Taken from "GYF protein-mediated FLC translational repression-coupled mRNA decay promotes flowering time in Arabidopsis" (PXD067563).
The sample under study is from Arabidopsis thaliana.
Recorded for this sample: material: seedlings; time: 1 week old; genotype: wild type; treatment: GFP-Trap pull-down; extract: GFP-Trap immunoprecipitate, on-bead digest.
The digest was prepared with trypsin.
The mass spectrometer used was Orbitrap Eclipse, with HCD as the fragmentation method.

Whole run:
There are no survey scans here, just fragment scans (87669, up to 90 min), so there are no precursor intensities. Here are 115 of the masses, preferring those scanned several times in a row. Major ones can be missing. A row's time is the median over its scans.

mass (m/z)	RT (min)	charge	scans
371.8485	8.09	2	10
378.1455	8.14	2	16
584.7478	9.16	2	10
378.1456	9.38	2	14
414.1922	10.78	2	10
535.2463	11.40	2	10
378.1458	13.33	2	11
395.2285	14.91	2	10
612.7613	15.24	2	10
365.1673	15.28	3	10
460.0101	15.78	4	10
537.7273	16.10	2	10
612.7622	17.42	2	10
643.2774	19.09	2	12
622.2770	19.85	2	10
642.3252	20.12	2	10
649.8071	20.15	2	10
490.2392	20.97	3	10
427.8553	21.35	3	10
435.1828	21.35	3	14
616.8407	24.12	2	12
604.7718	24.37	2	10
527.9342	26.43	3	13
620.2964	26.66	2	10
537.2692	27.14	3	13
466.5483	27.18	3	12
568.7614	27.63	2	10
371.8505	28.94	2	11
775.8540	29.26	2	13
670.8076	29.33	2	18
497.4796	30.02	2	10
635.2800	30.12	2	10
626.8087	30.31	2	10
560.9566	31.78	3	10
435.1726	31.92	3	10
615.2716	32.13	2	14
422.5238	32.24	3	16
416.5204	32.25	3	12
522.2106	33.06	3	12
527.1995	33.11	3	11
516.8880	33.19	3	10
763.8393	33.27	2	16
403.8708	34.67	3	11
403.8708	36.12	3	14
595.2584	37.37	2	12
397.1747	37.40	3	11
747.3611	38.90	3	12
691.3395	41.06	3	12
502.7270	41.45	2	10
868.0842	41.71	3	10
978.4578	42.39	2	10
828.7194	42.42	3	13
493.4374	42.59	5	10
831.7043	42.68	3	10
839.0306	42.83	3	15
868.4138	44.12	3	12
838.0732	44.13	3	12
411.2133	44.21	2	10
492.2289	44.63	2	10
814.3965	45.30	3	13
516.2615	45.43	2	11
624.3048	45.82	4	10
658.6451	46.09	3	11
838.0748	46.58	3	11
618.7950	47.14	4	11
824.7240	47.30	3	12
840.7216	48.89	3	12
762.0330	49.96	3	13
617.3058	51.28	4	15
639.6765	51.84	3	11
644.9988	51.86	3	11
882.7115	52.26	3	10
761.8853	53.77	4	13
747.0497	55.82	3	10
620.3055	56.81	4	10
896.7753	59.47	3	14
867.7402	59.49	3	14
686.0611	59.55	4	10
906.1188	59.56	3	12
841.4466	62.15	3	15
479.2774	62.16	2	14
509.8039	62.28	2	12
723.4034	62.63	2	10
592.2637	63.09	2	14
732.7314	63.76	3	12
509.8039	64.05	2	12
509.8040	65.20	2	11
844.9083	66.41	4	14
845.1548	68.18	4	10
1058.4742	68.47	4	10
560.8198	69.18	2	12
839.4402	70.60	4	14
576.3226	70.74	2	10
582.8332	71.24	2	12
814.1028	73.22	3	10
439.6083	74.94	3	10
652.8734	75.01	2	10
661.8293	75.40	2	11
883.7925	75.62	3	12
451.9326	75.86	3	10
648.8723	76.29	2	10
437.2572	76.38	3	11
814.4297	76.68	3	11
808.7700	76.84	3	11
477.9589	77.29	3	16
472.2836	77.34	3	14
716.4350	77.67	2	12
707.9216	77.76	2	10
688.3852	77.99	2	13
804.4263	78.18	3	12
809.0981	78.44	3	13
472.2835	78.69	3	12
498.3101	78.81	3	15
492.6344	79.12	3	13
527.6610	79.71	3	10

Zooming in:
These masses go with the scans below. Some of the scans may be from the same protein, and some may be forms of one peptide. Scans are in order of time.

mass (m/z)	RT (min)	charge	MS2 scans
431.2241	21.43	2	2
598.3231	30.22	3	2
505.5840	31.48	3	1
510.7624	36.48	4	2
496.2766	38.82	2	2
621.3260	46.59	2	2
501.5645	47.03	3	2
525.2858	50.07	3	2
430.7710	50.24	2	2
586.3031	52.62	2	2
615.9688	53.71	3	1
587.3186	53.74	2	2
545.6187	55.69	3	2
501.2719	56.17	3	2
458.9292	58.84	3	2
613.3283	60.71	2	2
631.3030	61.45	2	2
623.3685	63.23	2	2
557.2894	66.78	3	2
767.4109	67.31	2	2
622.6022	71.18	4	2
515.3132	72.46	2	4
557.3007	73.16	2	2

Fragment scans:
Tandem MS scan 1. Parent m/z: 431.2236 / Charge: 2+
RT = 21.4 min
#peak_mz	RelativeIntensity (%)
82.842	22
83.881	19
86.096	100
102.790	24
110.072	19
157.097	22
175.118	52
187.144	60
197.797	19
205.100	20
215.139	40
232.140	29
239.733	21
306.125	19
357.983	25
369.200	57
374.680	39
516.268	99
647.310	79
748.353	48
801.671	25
Annotated peaks:
175.118	y1 +R
232.140	y2 +G
369.200	y3 +H
516.268	y4 +F
647.310	y5 +M
748.353	y6 +T
374.680	y6^2
215.139	b2 +LT
187.144	a2
86.096	L/I immonium
110.072	H immonium
Potential peptides:
  LTMFHGR | 99%

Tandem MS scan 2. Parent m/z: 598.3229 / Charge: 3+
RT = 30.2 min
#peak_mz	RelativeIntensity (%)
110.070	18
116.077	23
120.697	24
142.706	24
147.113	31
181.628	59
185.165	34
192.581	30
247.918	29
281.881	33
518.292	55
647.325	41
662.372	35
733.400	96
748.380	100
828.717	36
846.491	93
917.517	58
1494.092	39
Annotated peaks:
147.113	y1 +K
518.292	y5
647.325	y6 +E
748.380	y7 +T
662.372	b6
733.400	b7 +A
846.491	b8 +L
917.517	b9 +A
185.165	a2
110.070	H immonium
Potential peptides:
  VISHPQALAQTEGSLNK | 99%

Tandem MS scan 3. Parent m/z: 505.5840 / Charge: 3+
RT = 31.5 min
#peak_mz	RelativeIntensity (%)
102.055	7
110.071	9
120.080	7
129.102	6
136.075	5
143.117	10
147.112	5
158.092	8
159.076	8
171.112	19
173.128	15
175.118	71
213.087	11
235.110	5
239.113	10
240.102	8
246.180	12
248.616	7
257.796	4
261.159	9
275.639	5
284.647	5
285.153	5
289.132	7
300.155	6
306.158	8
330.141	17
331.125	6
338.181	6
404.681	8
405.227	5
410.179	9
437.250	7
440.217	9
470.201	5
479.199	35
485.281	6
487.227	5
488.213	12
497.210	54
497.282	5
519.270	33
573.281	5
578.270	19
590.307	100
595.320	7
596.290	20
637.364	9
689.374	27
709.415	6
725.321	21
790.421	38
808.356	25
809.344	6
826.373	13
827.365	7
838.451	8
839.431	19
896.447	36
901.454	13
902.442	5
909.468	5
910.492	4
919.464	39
Annotated peaks:
175.118	y1 +R
306.158	y2 +M
405.227	y3 +V
519.270	y4 +N
590.307	y5 +A
689.374	y6 +V
790.421	y7 +T
919.464	y8 +E
239.113	b2 +HT
410.179	b4 +GN
497.210	b5 +S
725.321	b7 +VE
826.373	b8 +T
158.092	y1-NH3
289.132	y2-NH3
573.281	y5-NH3
901.454	y8-H2O
902.442	y8-NH3
479.199	b5-H2O
240.102	b5-H2O^2
578.270	b6-H2O
808.356	b8-H2O
809.344	b8-NH3
404.681	b8-H2O^2
143.117	internal VA-CO
159.076	internal TG
171.112	internal VA
285.153	internal VAN
102.055	E immonium
110.071	H immonium
Potential peptides:
  HTGNSVETVANVMR | 99%

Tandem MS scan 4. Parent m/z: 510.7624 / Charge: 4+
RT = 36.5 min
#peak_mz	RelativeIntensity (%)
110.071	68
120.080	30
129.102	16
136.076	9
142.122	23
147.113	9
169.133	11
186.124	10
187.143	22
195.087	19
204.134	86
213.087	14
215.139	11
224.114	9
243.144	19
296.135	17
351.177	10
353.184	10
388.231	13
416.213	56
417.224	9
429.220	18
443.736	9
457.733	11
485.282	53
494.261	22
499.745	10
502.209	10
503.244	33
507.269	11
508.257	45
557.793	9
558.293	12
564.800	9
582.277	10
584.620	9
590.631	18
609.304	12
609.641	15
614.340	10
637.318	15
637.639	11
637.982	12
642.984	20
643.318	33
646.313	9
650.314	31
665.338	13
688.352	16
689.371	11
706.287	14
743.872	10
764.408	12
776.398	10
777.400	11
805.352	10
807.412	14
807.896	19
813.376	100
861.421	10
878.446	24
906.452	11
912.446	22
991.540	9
Annotated peaks:
147.113	y1 +K
204.134	y2 +G
416.213	y4 +PD
503.244	y5 +S
650.314	y6 +F
813.376	y7 +Y
912.446	y8 +V
582.277	y10^2 +NH
688.352	y12^2 +LV
609.304	y16^3
642.984	y17^3 +T
215.139	b2 +LT
665.338	b6
991.540	b9 +LVN
564.800	b10^2 +H
614.340	b11^2 +V
129.102	y1-H2O
186.124	y2-H2O
743.872	y13-NH3^2
807.412	y14-H2O^2
807.896	y14-NH3^2
187.143	a2
195.087	internal GH
213.087	internal PD
296.135	internal TGH
351.177	internal VNH
507.269	internal HQQL
110.071	H immonium
120.080	F immonium
136.076	Y immonium
609.641	y16^3 M+1
643.318	y17^3 M+1
Potential peptides:
  LTGHQQLVNHVYFSPDGK | 99%

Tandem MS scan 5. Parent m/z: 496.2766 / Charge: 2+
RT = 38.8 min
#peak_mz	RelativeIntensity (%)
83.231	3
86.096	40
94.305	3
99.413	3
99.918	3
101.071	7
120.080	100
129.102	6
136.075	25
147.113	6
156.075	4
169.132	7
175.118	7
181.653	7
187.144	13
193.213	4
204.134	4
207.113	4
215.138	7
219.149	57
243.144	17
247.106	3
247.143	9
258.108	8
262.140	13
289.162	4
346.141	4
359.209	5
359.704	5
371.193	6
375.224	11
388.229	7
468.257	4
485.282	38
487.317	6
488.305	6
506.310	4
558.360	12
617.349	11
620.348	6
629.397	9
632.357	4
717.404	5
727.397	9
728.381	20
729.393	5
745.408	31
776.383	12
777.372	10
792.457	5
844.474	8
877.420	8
Annotated peaks:
147.113	y1 +K
262.140	y2 +D
375.224	y3 +L
488.305	y4 +I
617.349	y5 +E
745.408	y6 +Q
844.474	y7 +V
247.143	b2 +FV
129.102	y1-H2O
727.397	y6-H2O
728.381	y6-NH3
219.149	a2
258.108	internal QE
371.193	internal QEI
86.096	L/I immonium
101.071	Q immonium
120.080	F immonium
Potential peptides:
  FVQEILDK | 99%

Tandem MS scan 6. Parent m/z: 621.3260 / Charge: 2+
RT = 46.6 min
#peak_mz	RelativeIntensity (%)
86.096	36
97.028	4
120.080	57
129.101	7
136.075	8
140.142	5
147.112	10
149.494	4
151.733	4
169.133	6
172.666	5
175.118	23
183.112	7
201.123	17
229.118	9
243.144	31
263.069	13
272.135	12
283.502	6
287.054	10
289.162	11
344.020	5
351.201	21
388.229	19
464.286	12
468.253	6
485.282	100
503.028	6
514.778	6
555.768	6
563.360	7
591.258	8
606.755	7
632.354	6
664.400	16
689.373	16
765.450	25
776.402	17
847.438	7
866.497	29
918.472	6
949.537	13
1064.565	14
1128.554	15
Annotated peaks:
147.112	y1 +K
351.201	y3 +GF
464.286	y4 +L
563.360	y5 +V
664.400	y6 +T
765.450	y7 +T
866.497	y8 +T
1128.554	y10 +DM(+15.99)
229.118	b2 +ID
129.101	y1-H2O
949.537	y9-CH4SO
1064.565	y10-CH4SO
201.123	a2
86.096	L/I immonium
120.080	F immonium
Potential peptides:
  IDM(+15.99)TTTVLGFK | 99%

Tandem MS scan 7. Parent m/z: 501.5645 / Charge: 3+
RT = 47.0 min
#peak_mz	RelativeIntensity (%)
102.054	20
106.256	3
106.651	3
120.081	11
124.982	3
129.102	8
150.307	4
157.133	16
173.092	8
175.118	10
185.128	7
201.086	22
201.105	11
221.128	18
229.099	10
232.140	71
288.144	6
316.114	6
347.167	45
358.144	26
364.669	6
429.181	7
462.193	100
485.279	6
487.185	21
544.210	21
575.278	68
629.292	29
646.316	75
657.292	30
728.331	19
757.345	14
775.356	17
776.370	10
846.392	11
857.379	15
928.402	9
Annotated peaks:
175.118	y1 +R
232.140	y2 +G
347.167	y3 +D
462.193	y4 +D
575.278	y5 +I
288.144	y5^2
646.316	y6 +A
775.356	y7 +E
846.392	y8 +A
229.099	b2 +PM
358.144	b3 +E
487.185	b4 +E
544.210	b5 +G
657.292	b6 +L
728.331	b7 +A
857.379	b8 +E
928.402	b9 +A
629.292	y6-NH3
757.345	y7-H2O
201.105	a2
157.133	internal LA-CO
173.092	internal AE-CO
185.128	internal LA
201.086	internal AE
316.114	internal EEG
102.054	E immonium
Potential peptides:
  PMEEGLAEAIDDGR | 99%

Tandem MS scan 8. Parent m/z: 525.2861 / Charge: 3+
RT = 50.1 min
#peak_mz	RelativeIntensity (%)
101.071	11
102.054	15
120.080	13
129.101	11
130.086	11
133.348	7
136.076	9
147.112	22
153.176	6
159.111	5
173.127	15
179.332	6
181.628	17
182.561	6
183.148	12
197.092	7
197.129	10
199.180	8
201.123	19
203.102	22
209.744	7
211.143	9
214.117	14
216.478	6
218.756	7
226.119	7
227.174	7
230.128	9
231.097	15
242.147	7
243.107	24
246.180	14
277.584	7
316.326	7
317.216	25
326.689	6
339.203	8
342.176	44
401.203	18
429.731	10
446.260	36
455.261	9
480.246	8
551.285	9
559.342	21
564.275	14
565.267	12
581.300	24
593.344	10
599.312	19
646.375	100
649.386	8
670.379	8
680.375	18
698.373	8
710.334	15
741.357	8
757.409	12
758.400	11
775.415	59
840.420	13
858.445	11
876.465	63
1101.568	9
Annotated peaks:
147.112	y1 +K
246.180	y2 +V
317.216	y3 +A
159.111	y3^2
446.260	y4 +E
559.342	y5 +I
646.375	y6 +S
775.415	y7 +E
876.465	y8 +T
214.117	b2 +VN
342.176	b3 +Q
455.261	b4 +I
599.312	b6 +GS
698.373	b7 +V
129.101	y1-H2O
130.086	y1-NH3
757.409	y7-H2O
858.445	y8-H2O
429.731	y8-H2O^2
1101.568	y11-H2O
551.285	y11-H2O^2
197.092	b2-NH3
581.300	b6-H2O
680.375	b7-H2O
173.127	internal VT-CO
201.123	internal VT
203.102	internal TE-CO
231.097	internal TE
242.147	internal QI
243.107	internal NQ
401.203	internal SIEA
101.071	Q immonium
102.054	E immonium
Potential peptides:
  VNQIGSVTESIEAVK | 99%

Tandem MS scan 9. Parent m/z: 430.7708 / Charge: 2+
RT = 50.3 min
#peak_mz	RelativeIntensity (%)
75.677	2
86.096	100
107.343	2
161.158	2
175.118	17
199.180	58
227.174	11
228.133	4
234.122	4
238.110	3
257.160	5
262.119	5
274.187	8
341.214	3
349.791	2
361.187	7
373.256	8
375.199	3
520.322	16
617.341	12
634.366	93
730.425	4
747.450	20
Annotated peaks:
175.118	y1 +R
274.187	y2 +V
373.256	y3 +V
520.322	y4 +F
634.366	y5 +N
747.450	y6 +L
227.174	b2 +LL
341.214	b3 +N
257.160	y2-NH3
617.341	y5-NH3
730.425	y6-NH3
199.180	a2
228.133	internal LN
234.122	internal NF-CO
262.119	internal NF
361.187	internal NFV
375.199	internal LNF
86.096	L/I immonium
Potential peptides:
  LLNFVVR | 99%

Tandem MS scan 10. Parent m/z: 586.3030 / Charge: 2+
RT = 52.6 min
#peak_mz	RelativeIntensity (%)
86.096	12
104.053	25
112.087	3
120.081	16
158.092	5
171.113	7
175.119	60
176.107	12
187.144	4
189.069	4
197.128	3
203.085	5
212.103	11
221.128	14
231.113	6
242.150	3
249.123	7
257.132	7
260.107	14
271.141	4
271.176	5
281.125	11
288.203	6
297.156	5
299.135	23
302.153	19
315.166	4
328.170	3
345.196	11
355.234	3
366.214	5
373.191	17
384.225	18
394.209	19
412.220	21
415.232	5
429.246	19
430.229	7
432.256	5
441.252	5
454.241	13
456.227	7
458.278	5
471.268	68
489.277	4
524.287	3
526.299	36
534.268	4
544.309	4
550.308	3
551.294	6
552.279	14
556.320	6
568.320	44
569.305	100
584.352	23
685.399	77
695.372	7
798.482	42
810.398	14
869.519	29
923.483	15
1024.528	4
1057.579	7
Annotated peaks:
695.372	y6
810.398	y7 +D
923.483	y8 +L
1024.528	y9 +T
249.123	b2 +FT
231.113	b2-H2O
221.128	a2
86.096	L/I immonium
120.081	F immonium
Potential peptides:
  FTLDASNYIK | 90%
Likely co-fragmented peptide: LGMALTIPQAR (2+), giving b2 171.113, y1 175.119, b3 302.153, b4 373.191, y4 471.268, y5 584.352, y6 685.399, y7 798.482, y8 869.519, y10 1057.579

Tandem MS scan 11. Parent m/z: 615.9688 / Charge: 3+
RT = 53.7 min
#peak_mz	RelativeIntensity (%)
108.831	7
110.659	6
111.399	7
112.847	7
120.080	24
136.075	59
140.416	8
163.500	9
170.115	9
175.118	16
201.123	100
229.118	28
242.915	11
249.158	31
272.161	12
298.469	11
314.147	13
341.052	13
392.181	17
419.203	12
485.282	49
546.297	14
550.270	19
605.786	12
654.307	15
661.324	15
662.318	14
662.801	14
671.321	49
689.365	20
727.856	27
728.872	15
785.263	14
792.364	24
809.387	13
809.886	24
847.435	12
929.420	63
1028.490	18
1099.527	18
Annotated peaks:
175.118	y1 +R
546.297	y5
661.324	y6 +D
792.364	y7 +M
929.420	y8 +H
1028.490	y9 +V
1099.527	y10 +A
550.270	y10^2
671.321	y12^2 +NQ
727.856	y13^2 +I
809.387	y14^2 +Y
229.118	b2 +DL
392.181	b3 +Y
605.786	y11-NH3^2
662.318	y12-H2O^2
662.801	y12-NH3^2
201.123	a2
314.147	internal NQA
136.075	Y immonium
809.886	y14^2 M+1
Potential peptides:
  DLYINQAVHMDISGNR | 99%

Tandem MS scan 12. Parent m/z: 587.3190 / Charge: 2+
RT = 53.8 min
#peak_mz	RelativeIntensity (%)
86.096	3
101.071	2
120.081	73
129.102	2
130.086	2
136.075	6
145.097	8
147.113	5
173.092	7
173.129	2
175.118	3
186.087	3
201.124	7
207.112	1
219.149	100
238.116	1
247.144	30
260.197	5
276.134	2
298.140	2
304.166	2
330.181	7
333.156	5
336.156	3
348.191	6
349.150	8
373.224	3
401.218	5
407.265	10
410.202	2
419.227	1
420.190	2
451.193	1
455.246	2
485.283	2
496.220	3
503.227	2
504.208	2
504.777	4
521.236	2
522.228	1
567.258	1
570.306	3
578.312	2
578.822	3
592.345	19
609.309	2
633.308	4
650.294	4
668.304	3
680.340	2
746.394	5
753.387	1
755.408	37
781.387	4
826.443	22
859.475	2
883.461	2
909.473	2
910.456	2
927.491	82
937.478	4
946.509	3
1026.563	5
Annotated peaks:
147.113	y1 +K
260.197	y2 +L
407.265	y3 +F
592.345	y5 +GQ
755.408	y6 +Y
826.443	y7 +A
927.491	y8 +T
1026.563	y9 +V
247.144	b2 +FV
348.191	b3 +T
419.227	b4 +A
129.102	y1-H2O
130.086	y1-NH3
909.473	y8-H2O
455.246	y8-H2O^2
504.777	y9-H2O^2
330.181	b3-H2O
401.218	b4-H2O
219.149	a2
578.312	parent-H2O^2
145.097	internal TA-CO
173.092	internal TA
173.129	internal VT-CO
186.087	internal GQ
201.124	internal VT
276.134	internal QF
333.156	internal GQF
336.156	internal TAY
349.150	internal YGQ
420.190	internal AYGQ
496.220	internal YGQF
86.096	L/I immonium
101.071	Q immonium
120.081	F immonium
136.075	Y immonium
Potential peptides:
  FVTAYGQFLK | 99%

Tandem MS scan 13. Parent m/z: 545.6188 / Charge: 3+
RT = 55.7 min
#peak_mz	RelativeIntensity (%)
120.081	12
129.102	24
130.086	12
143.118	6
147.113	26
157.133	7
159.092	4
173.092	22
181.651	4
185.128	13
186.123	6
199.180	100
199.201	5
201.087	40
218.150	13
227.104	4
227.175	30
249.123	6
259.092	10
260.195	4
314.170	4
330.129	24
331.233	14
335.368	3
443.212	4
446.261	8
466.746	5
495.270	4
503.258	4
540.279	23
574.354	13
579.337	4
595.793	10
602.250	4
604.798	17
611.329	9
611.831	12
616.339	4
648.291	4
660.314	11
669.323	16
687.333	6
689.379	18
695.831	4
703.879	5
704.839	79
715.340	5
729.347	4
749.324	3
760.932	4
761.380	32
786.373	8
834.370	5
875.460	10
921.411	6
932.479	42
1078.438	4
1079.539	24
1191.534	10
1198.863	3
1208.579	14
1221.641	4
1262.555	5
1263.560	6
Annotated peaks:
147.113	y1 +K
218.150	y2 +A
331.233	y3 +L
446.261	y4 +D
574.354	y5 +K
689.379	y6 +D
875.460	y7 +W
932.479	y8 +G
466.746	y8^2
1079.539	y9 +F
540.279	y9^2
1208.579	y10 +E
604.798	y10^2
669.323	y11^2 +E
704.839	y12^2 +A
761.380	y13^2 +L
227.175	b2 +IL
129.102	y1-H2O
130.086	y1-NH3
595.793	y10-H2O^2
660.314	y11-H2O^2
695.831	y12-H2O^2
199.180	a2
157.133	internal LA-CO
173.092	internal AE-CO
185.128	internal LA
201.087	internal AE
259.092	internal EE
314.170	internal LAE
330.129	internal AEE
443.212	internal LAEE
120.081	F immonium
159.092	W immonium
Potential peptides:
  ILAEEFGWDKDLAK | 99%

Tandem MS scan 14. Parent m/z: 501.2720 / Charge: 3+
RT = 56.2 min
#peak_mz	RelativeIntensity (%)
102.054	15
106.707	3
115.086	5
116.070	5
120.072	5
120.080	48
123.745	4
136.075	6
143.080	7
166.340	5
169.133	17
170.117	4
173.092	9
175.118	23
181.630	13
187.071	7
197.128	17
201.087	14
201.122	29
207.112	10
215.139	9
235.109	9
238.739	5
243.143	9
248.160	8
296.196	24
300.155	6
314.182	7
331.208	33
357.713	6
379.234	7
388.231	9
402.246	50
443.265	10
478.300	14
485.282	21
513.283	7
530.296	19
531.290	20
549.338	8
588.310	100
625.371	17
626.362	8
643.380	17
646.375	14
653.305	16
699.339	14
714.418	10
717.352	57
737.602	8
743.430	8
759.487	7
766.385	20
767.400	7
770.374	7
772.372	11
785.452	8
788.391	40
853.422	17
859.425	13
Annotated peaks:
175.118	y1 +R
331.208	y3 +GV
402.246	y4 +A
531.290	y5 +E
588.310	y6 +G
717.352	y7 +E
788.391	y8 +A
859.425	y9 +A
197.128	b2 +PV
296.196	b3 +V
443.265	b4 +F
530.296	b5 +S
643.380	b6 +L
714.418	b7 +A
785.452	b8 +A
314.182	y3-NH3
699.339	y7-H2O
770.374	y8-H2O
625.371	b6-H2O
169.133	a2
115.086	internal AA-CO
143.080	internal AA
173.092	internal AE-CO
187.071	internal EG
201.087	internal AE
201.122	internal SL
207.112	internal FS-CO
235.109	internal FS
102.054	E immonium
120.080	F immonium
Potential peptides:
  PVVFSLAAEGEAGVR | 99%

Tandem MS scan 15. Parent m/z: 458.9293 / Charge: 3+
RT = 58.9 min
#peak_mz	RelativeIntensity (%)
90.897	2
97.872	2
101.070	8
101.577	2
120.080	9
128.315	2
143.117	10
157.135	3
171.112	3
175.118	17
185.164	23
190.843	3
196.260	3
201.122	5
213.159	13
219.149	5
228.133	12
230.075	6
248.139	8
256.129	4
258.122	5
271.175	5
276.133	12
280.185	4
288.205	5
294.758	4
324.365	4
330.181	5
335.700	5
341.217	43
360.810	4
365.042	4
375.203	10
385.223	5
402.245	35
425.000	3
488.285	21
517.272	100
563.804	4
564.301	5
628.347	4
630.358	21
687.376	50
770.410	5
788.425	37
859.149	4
Annotated peaks:
175.118	y1 +R
288.205	y2 +I
402.245	y3 +N
517.272	y4 +D
630.358	y5 +I
687.376	y6 +G
788.425	y7 +T
213.159	b2 +LV
341.217	b3 +Q
488.285	b4 +F
271.175	y2-NH3
385.223	y3-NH3
770.410	y7-H2O
185.164	a2
143.117	internal GI-CO
171.112	internal GI
201.122	internal VT
228.133	internal VQ
230.075	internal DN
248.139	internal QF-CO
276.133	internal QF
375.203	internal VQF
101.070	Q immonium
120.080	F immonium
Potential peptides:
  LVQFVTGIDNIR | 99%

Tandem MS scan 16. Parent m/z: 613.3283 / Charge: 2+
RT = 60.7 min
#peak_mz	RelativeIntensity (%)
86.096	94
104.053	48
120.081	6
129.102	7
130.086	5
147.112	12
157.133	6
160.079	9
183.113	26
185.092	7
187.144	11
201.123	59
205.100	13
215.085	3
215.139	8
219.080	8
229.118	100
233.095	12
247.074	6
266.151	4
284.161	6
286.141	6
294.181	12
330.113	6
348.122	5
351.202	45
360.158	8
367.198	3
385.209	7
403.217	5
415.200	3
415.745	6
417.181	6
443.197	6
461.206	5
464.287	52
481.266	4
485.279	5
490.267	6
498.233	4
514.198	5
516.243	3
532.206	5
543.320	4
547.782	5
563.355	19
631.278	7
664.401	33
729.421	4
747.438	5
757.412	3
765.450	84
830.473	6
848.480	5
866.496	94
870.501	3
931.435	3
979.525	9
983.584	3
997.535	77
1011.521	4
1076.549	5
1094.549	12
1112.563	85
Relative to scan 6, the neutral mass is about 16.00 Da lighter. Recurring here: scan 6's b2, y1, y3, y4, y5, y6, y7 and y8. Shifted by that mass: scan 6's y10 to 1112.563.
Annotated peaks:
147.112	y1 +K
294.181	y2 +F
351.202	y3 +G
464.287	y4 +L
563.355	y5 +V
664.401	y6 +T
765.450	y7 +T
866.496	y8 +T
997.535	y9 +M
1112.563	y10 +D
229.118	b2 +ID
360.158	b3 +M
461.206	b4 +T
129.102	y1-H2O
130.086	y1-NH3
747.438	y7-H2O
848.480	y8-H2O
979.525	y9-H2O
490.267	y9-H2O^2
1094.549	y10-H2O
547.782	y10-H2O^2
443.197	b4-H2O
201.123	a2
205.100	internal MT-CO
215.085	internal MT-H2O
219.080	internal DM-CO
233.095	internal MT
247.074	internal DM
330.113	internal DMT-H2O
348.122	internal DMT
403.217	internal TTTV
86.096	L/I immonium
104.053	M immonium
120.081	F immonium
Potential peptides:
  IDMTTTVLGFK | 99%

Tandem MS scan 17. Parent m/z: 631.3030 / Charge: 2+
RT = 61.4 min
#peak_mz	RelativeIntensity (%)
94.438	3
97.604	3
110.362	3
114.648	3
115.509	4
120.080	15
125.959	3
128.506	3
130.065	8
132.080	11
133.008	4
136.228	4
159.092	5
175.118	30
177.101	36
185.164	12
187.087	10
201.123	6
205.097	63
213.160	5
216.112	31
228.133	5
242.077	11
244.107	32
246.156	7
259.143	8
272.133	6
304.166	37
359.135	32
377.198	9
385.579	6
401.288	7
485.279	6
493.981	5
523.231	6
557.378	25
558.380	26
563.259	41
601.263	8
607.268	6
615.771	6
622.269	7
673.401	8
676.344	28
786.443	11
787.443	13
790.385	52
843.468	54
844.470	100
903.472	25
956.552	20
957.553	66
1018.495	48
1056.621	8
Annotated peaks:
175.118	y1 +R
246.156	y2 +A
377.198	y3 +M
563.259	y5 +GE
676.344	y6 +L
790.385	y7 +N
903.472	y8 +L
1018.495	y9 +D
244.107	b2 +GW
359.135	b3 +D
216.112	a2
159.092	W immonium
Potential peptides:
  GWDLNLGEMAR | 99%
Likely co-fragmented peptide: GFVLGNDGVLLR (2+), giving b2 205.097, b3 304.166, y3 401.288, y5 557.378, y7 786.443, y8 843.468, y9 956.552

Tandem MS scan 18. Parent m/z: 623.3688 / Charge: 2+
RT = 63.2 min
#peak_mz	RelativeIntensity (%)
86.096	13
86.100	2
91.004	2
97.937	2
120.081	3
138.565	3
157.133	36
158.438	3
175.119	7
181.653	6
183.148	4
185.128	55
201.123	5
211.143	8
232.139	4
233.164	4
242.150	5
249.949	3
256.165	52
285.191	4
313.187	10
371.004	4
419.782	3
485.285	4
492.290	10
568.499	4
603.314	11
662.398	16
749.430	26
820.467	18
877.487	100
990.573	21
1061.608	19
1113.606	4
Annotated peaks:
175.119	y1 +R
232.139	y2 +G
492.290	y4 +FI
662.398	y6 +GI
749.430	y7 +S
820.467	y8 +A
877.487	y9 +G
990.573	y10 +L
1061.608	y11 +A
185.128	b2 +AL
256.165	b3 +A
157.133	a2
242.150	internal ALG
313.187	internal ALGA
86.096	L/I immonium
120.081	F immonium
Potential peptides:
  ALALGASGIFIGR | 99%

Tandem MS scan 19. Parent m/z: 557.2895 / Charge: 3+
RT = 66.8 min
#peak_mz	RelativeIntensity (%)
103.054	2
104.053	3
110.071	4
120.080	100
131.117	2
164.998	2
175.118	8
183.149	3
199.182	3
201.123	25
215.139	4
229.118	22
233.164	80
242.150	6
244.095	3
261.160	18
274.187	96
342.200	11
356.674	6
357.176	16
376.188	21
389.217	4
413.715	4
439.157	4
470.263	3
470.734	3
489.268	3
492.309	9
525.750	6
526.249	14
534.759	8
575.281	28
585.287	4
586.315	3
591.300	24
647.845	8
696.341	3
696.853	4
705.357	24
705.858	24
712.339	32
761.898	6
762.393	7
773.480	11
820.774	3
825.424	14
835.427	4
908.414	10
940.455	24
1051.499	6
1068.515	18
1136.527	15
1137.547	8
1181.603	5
Annotated peaks:
175.118	y1 +R
274.187	y2 +V
389.217	y3 +D
575.281	y5 +GE
712.339	y6 +H
356.674	y6^2
825.424	y7 +L
940.455	y8 +D
470.734	y8^2
1068.515	y9 +Q
534.759	y9^2
1181.603	y10 +L
591.300	y10^2
647.845	y11^2 +I
705.357	y12^2 +D
761.898	y13^2 +L
261.160	b2 +FL
376.188	b3 +D
489.268	b4 +I
1051.499	y9-NH3
525.750	y9-H2O^2
526.249	y9-NH3^2
696.341	y12-H2O^2
696.853	y12-NH3^2
233.164	a2
201.123	internal LD-CO
229.118	internal LD
242.150	internal LQ
244.095	internal QD
342.200	internal LDI
357.176	internal LQD
439.157	internal HGED
470.263	internal DILQ
110.071	H immonium
120.080	F immonium
705.858	y12^2 M+1
762.393	y13^2 M+1
Potential peptides:
  FLDILQDLHGEDVR | 99%

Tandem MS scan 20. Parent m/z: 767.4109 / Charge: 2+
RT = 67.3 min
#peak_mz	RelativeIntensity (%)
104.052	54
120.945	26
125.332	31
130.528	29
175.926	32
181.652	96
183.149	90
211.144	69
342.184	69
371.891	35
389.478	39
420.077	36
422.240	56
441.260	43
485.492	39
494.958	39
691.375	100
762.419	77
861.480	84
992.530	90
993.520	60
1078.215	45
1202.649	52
Annotated peaks:
422.240	y3 +FQK
691.375	y6 +PTA
762.419	y7 +A
861.480	y8 +V
992.530	y9 +M
1202.649	y11 +PI
342.184	internal MPI
104.052	M immonium
Potential peptides:
  ISMPIMVAPTAFQK | 90%

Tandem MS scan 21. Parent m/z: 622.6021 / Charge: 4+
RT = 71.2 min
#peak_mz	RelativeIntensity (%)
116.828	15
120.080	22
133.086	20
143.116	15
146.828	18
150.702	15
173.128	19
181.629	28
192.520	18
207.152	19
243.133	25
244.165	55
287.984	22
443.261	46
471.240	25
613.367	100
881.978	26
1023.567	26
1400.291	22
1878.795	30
Annotated peaks:
244.165	y2 +PK
443.261	y4 +AQ
613.367	y6 +GI
471.240	b4
243.133	internal IE
120.080	F immonium
Potential peptides:
  EVIELPIKHPELFESLGIAQPK | 60%

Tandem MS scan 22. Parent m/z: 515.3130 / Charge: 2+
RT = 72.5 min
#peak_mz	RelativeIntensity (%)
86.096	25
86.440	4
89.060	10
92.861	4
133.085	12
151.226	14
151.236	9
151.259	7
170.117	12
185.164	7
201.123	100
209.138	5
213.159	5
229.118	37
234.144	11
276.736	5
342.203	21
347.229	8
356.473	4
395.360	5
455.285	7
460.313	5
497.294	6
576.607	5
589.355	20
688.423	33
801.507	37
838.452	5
Annotated peaks:
234.144	y2 +SK
347.229	y3 +L
460.313	y4 +L
589.355	y5 +E
688.423	y6 +V
801.507	y7 +L
229.118	b2 +DI
342.203	b3 +L
201.123	a2
185.164	internal LV-CO
213.159	internal LV
455.285	internal ILVE
86.096	L/I immonium
Potential peptides:
  DILVELLSK | 99%

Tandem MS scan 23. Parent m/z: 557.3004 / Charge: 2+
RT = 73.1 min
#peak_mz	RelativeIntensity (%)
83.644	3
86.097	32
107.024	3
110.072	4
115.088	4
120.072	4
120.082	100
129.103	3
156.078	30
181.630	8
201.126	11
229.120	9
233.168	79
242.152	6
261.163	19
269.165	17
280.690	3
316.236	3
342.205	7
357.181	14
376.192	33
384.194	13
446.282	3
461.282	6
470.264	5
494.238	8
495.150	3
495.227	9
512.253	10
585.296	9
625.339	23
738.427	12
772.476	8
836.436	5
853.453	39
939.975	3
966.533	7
Against scan 19, this peptide measures about 556.26 Da lighter. The peaks in common include scan 19's b2 and b3. Moved by the same mass: scan 19's y6 to 156.078 (y1 here), y7 to 269.165 (y2 here), y8 to 384.194 (y3 here), y9 to 512.253 (y4 here), y10 to 625.339 (y5 here).
Annotated peaks:
156.078	y1 +H
269.165	y2 +L
384.194	y3 +D
512.253	y4 +Q
625.339	y5 +L
738.427	y6 +I
853.453	y7 +D
966.533	y8 +L
261.163	b2 +FL
376.192	b3 +D
494.238	y4-H2O
495.227	y4-NH3
233.168	a2
201.126	internal LD-CO
229.120	internal LD
242.152	internal LQ
342.205	internal LDI
357.181	internal LQD
470.264	internal DILQ
86.097	L/I immonium
110.072	H immonium
120.082	F immonium
Potential peptides:
  FLDILQDLH | 99%

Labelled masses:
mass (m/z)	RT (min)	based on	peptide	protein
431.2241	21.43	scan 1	LTMFHGR	PPC2 (or a close relative)
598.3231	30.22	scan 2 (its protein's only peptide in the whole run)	VISHPQALAQTEGSLNK	ADT5 (rests on one peptide)
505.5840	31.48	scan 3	HTGNSVETVANVMR	CLPR3
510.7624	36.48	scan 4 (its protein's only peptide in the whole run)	LTGHQQLVNHVYFSPDGK	NLE1 (rests on one peptide)
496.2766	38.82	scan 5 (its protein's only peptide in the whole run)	FVQEILDK	T12C22.11 (rests on one peptide)
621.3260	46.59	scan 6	IDM(+15.99)TTTVLGFK	(S)-2-hydroxy-acid oxidase (A0A7G2EKV9)
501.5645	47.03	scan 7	PMEEGLAEAIDDGR	LOS1
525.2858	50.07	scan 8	VNQIGSVTESIEAVK	ENO2
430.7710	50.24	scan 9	LLNFVVR	WAV2
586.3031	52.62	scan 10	FTLDASNYIK	ARD4
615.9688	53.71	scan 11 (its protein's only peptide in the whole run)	DLYINQAVHMDISGNR	RPS7C (rests on one peptide)
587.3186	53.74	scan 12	FVTAYGQFLK	HPR
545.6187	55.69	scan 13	ILAEEFGWDKDLAK	LOS1
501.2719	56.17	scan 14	PVVFSLAAEGEAGVR	(S)-2-hydroxy-acid oxidase (A0A7G2EKV9)
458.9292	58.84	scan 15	LVQFVTGIDNIR	SYNO
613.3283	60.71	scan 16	IDMTTTVLGFK	(S)-2-hydroxy-acid oxidase (A0A7G2EKV9)
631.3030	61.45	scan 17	GWDLNLGEMAR	PGD3
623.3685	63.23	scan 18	ALALGASGIFIGR	(S)-2-hydroxy-acid oxidase (A0A7G2EKV9) (or a close relative)
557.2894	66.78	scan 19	FLDILQDLHGEDVR	PPC2
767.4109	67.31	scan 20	ISMPIMVAPTAFQK	(S)-2-hydroxy-acid oxidase (A0A7G2EKV9)
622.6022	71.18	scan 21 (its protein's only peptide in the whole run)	EVIELPIKHPELFESLGIAQPK (uncertain)	RPT6A (or a close relative), if the peptide is right (rests on one peptide)
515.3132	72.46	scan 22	DILVELLSK	CLPR3
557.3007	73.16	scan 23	FLDILQDLH	PPC2 (or a close relative)

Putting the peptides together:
- Scans 1, 19 and 23: 3 peptides of Phosphoenolpyruvate carboxylase 2 (PPC2, Q5GM68). These scans cover residues 41-54 and 628-634 of its 963 residues. 2 of the peptides could also come from a close relative.
- Scans 3 and 22: 2 peptides of ATP-dependent Clp protease proteolytic subunit-related protein 3, chloroplastic (CLPR3, Q8L770). These scans cover residues 261-283 of its 330 residues.
- Scans 6, 14, 16, 18 and 20: 4 peptides of (S)-2-hydroxy-acid oxidase (AT9943_LOCUS11023, A0A7G2EKV9). These scans cover residues 69-82, 297-309, 435-445 and 687-701 of its 744 residues. 1 of the peptides could also come from a close relative.
- Scans 7 and 13: 2 peptides of Elongation factor 2 (LOS1, Q9ASR1). These scans cover residues 593-606 and 619-632 of its 843 residues.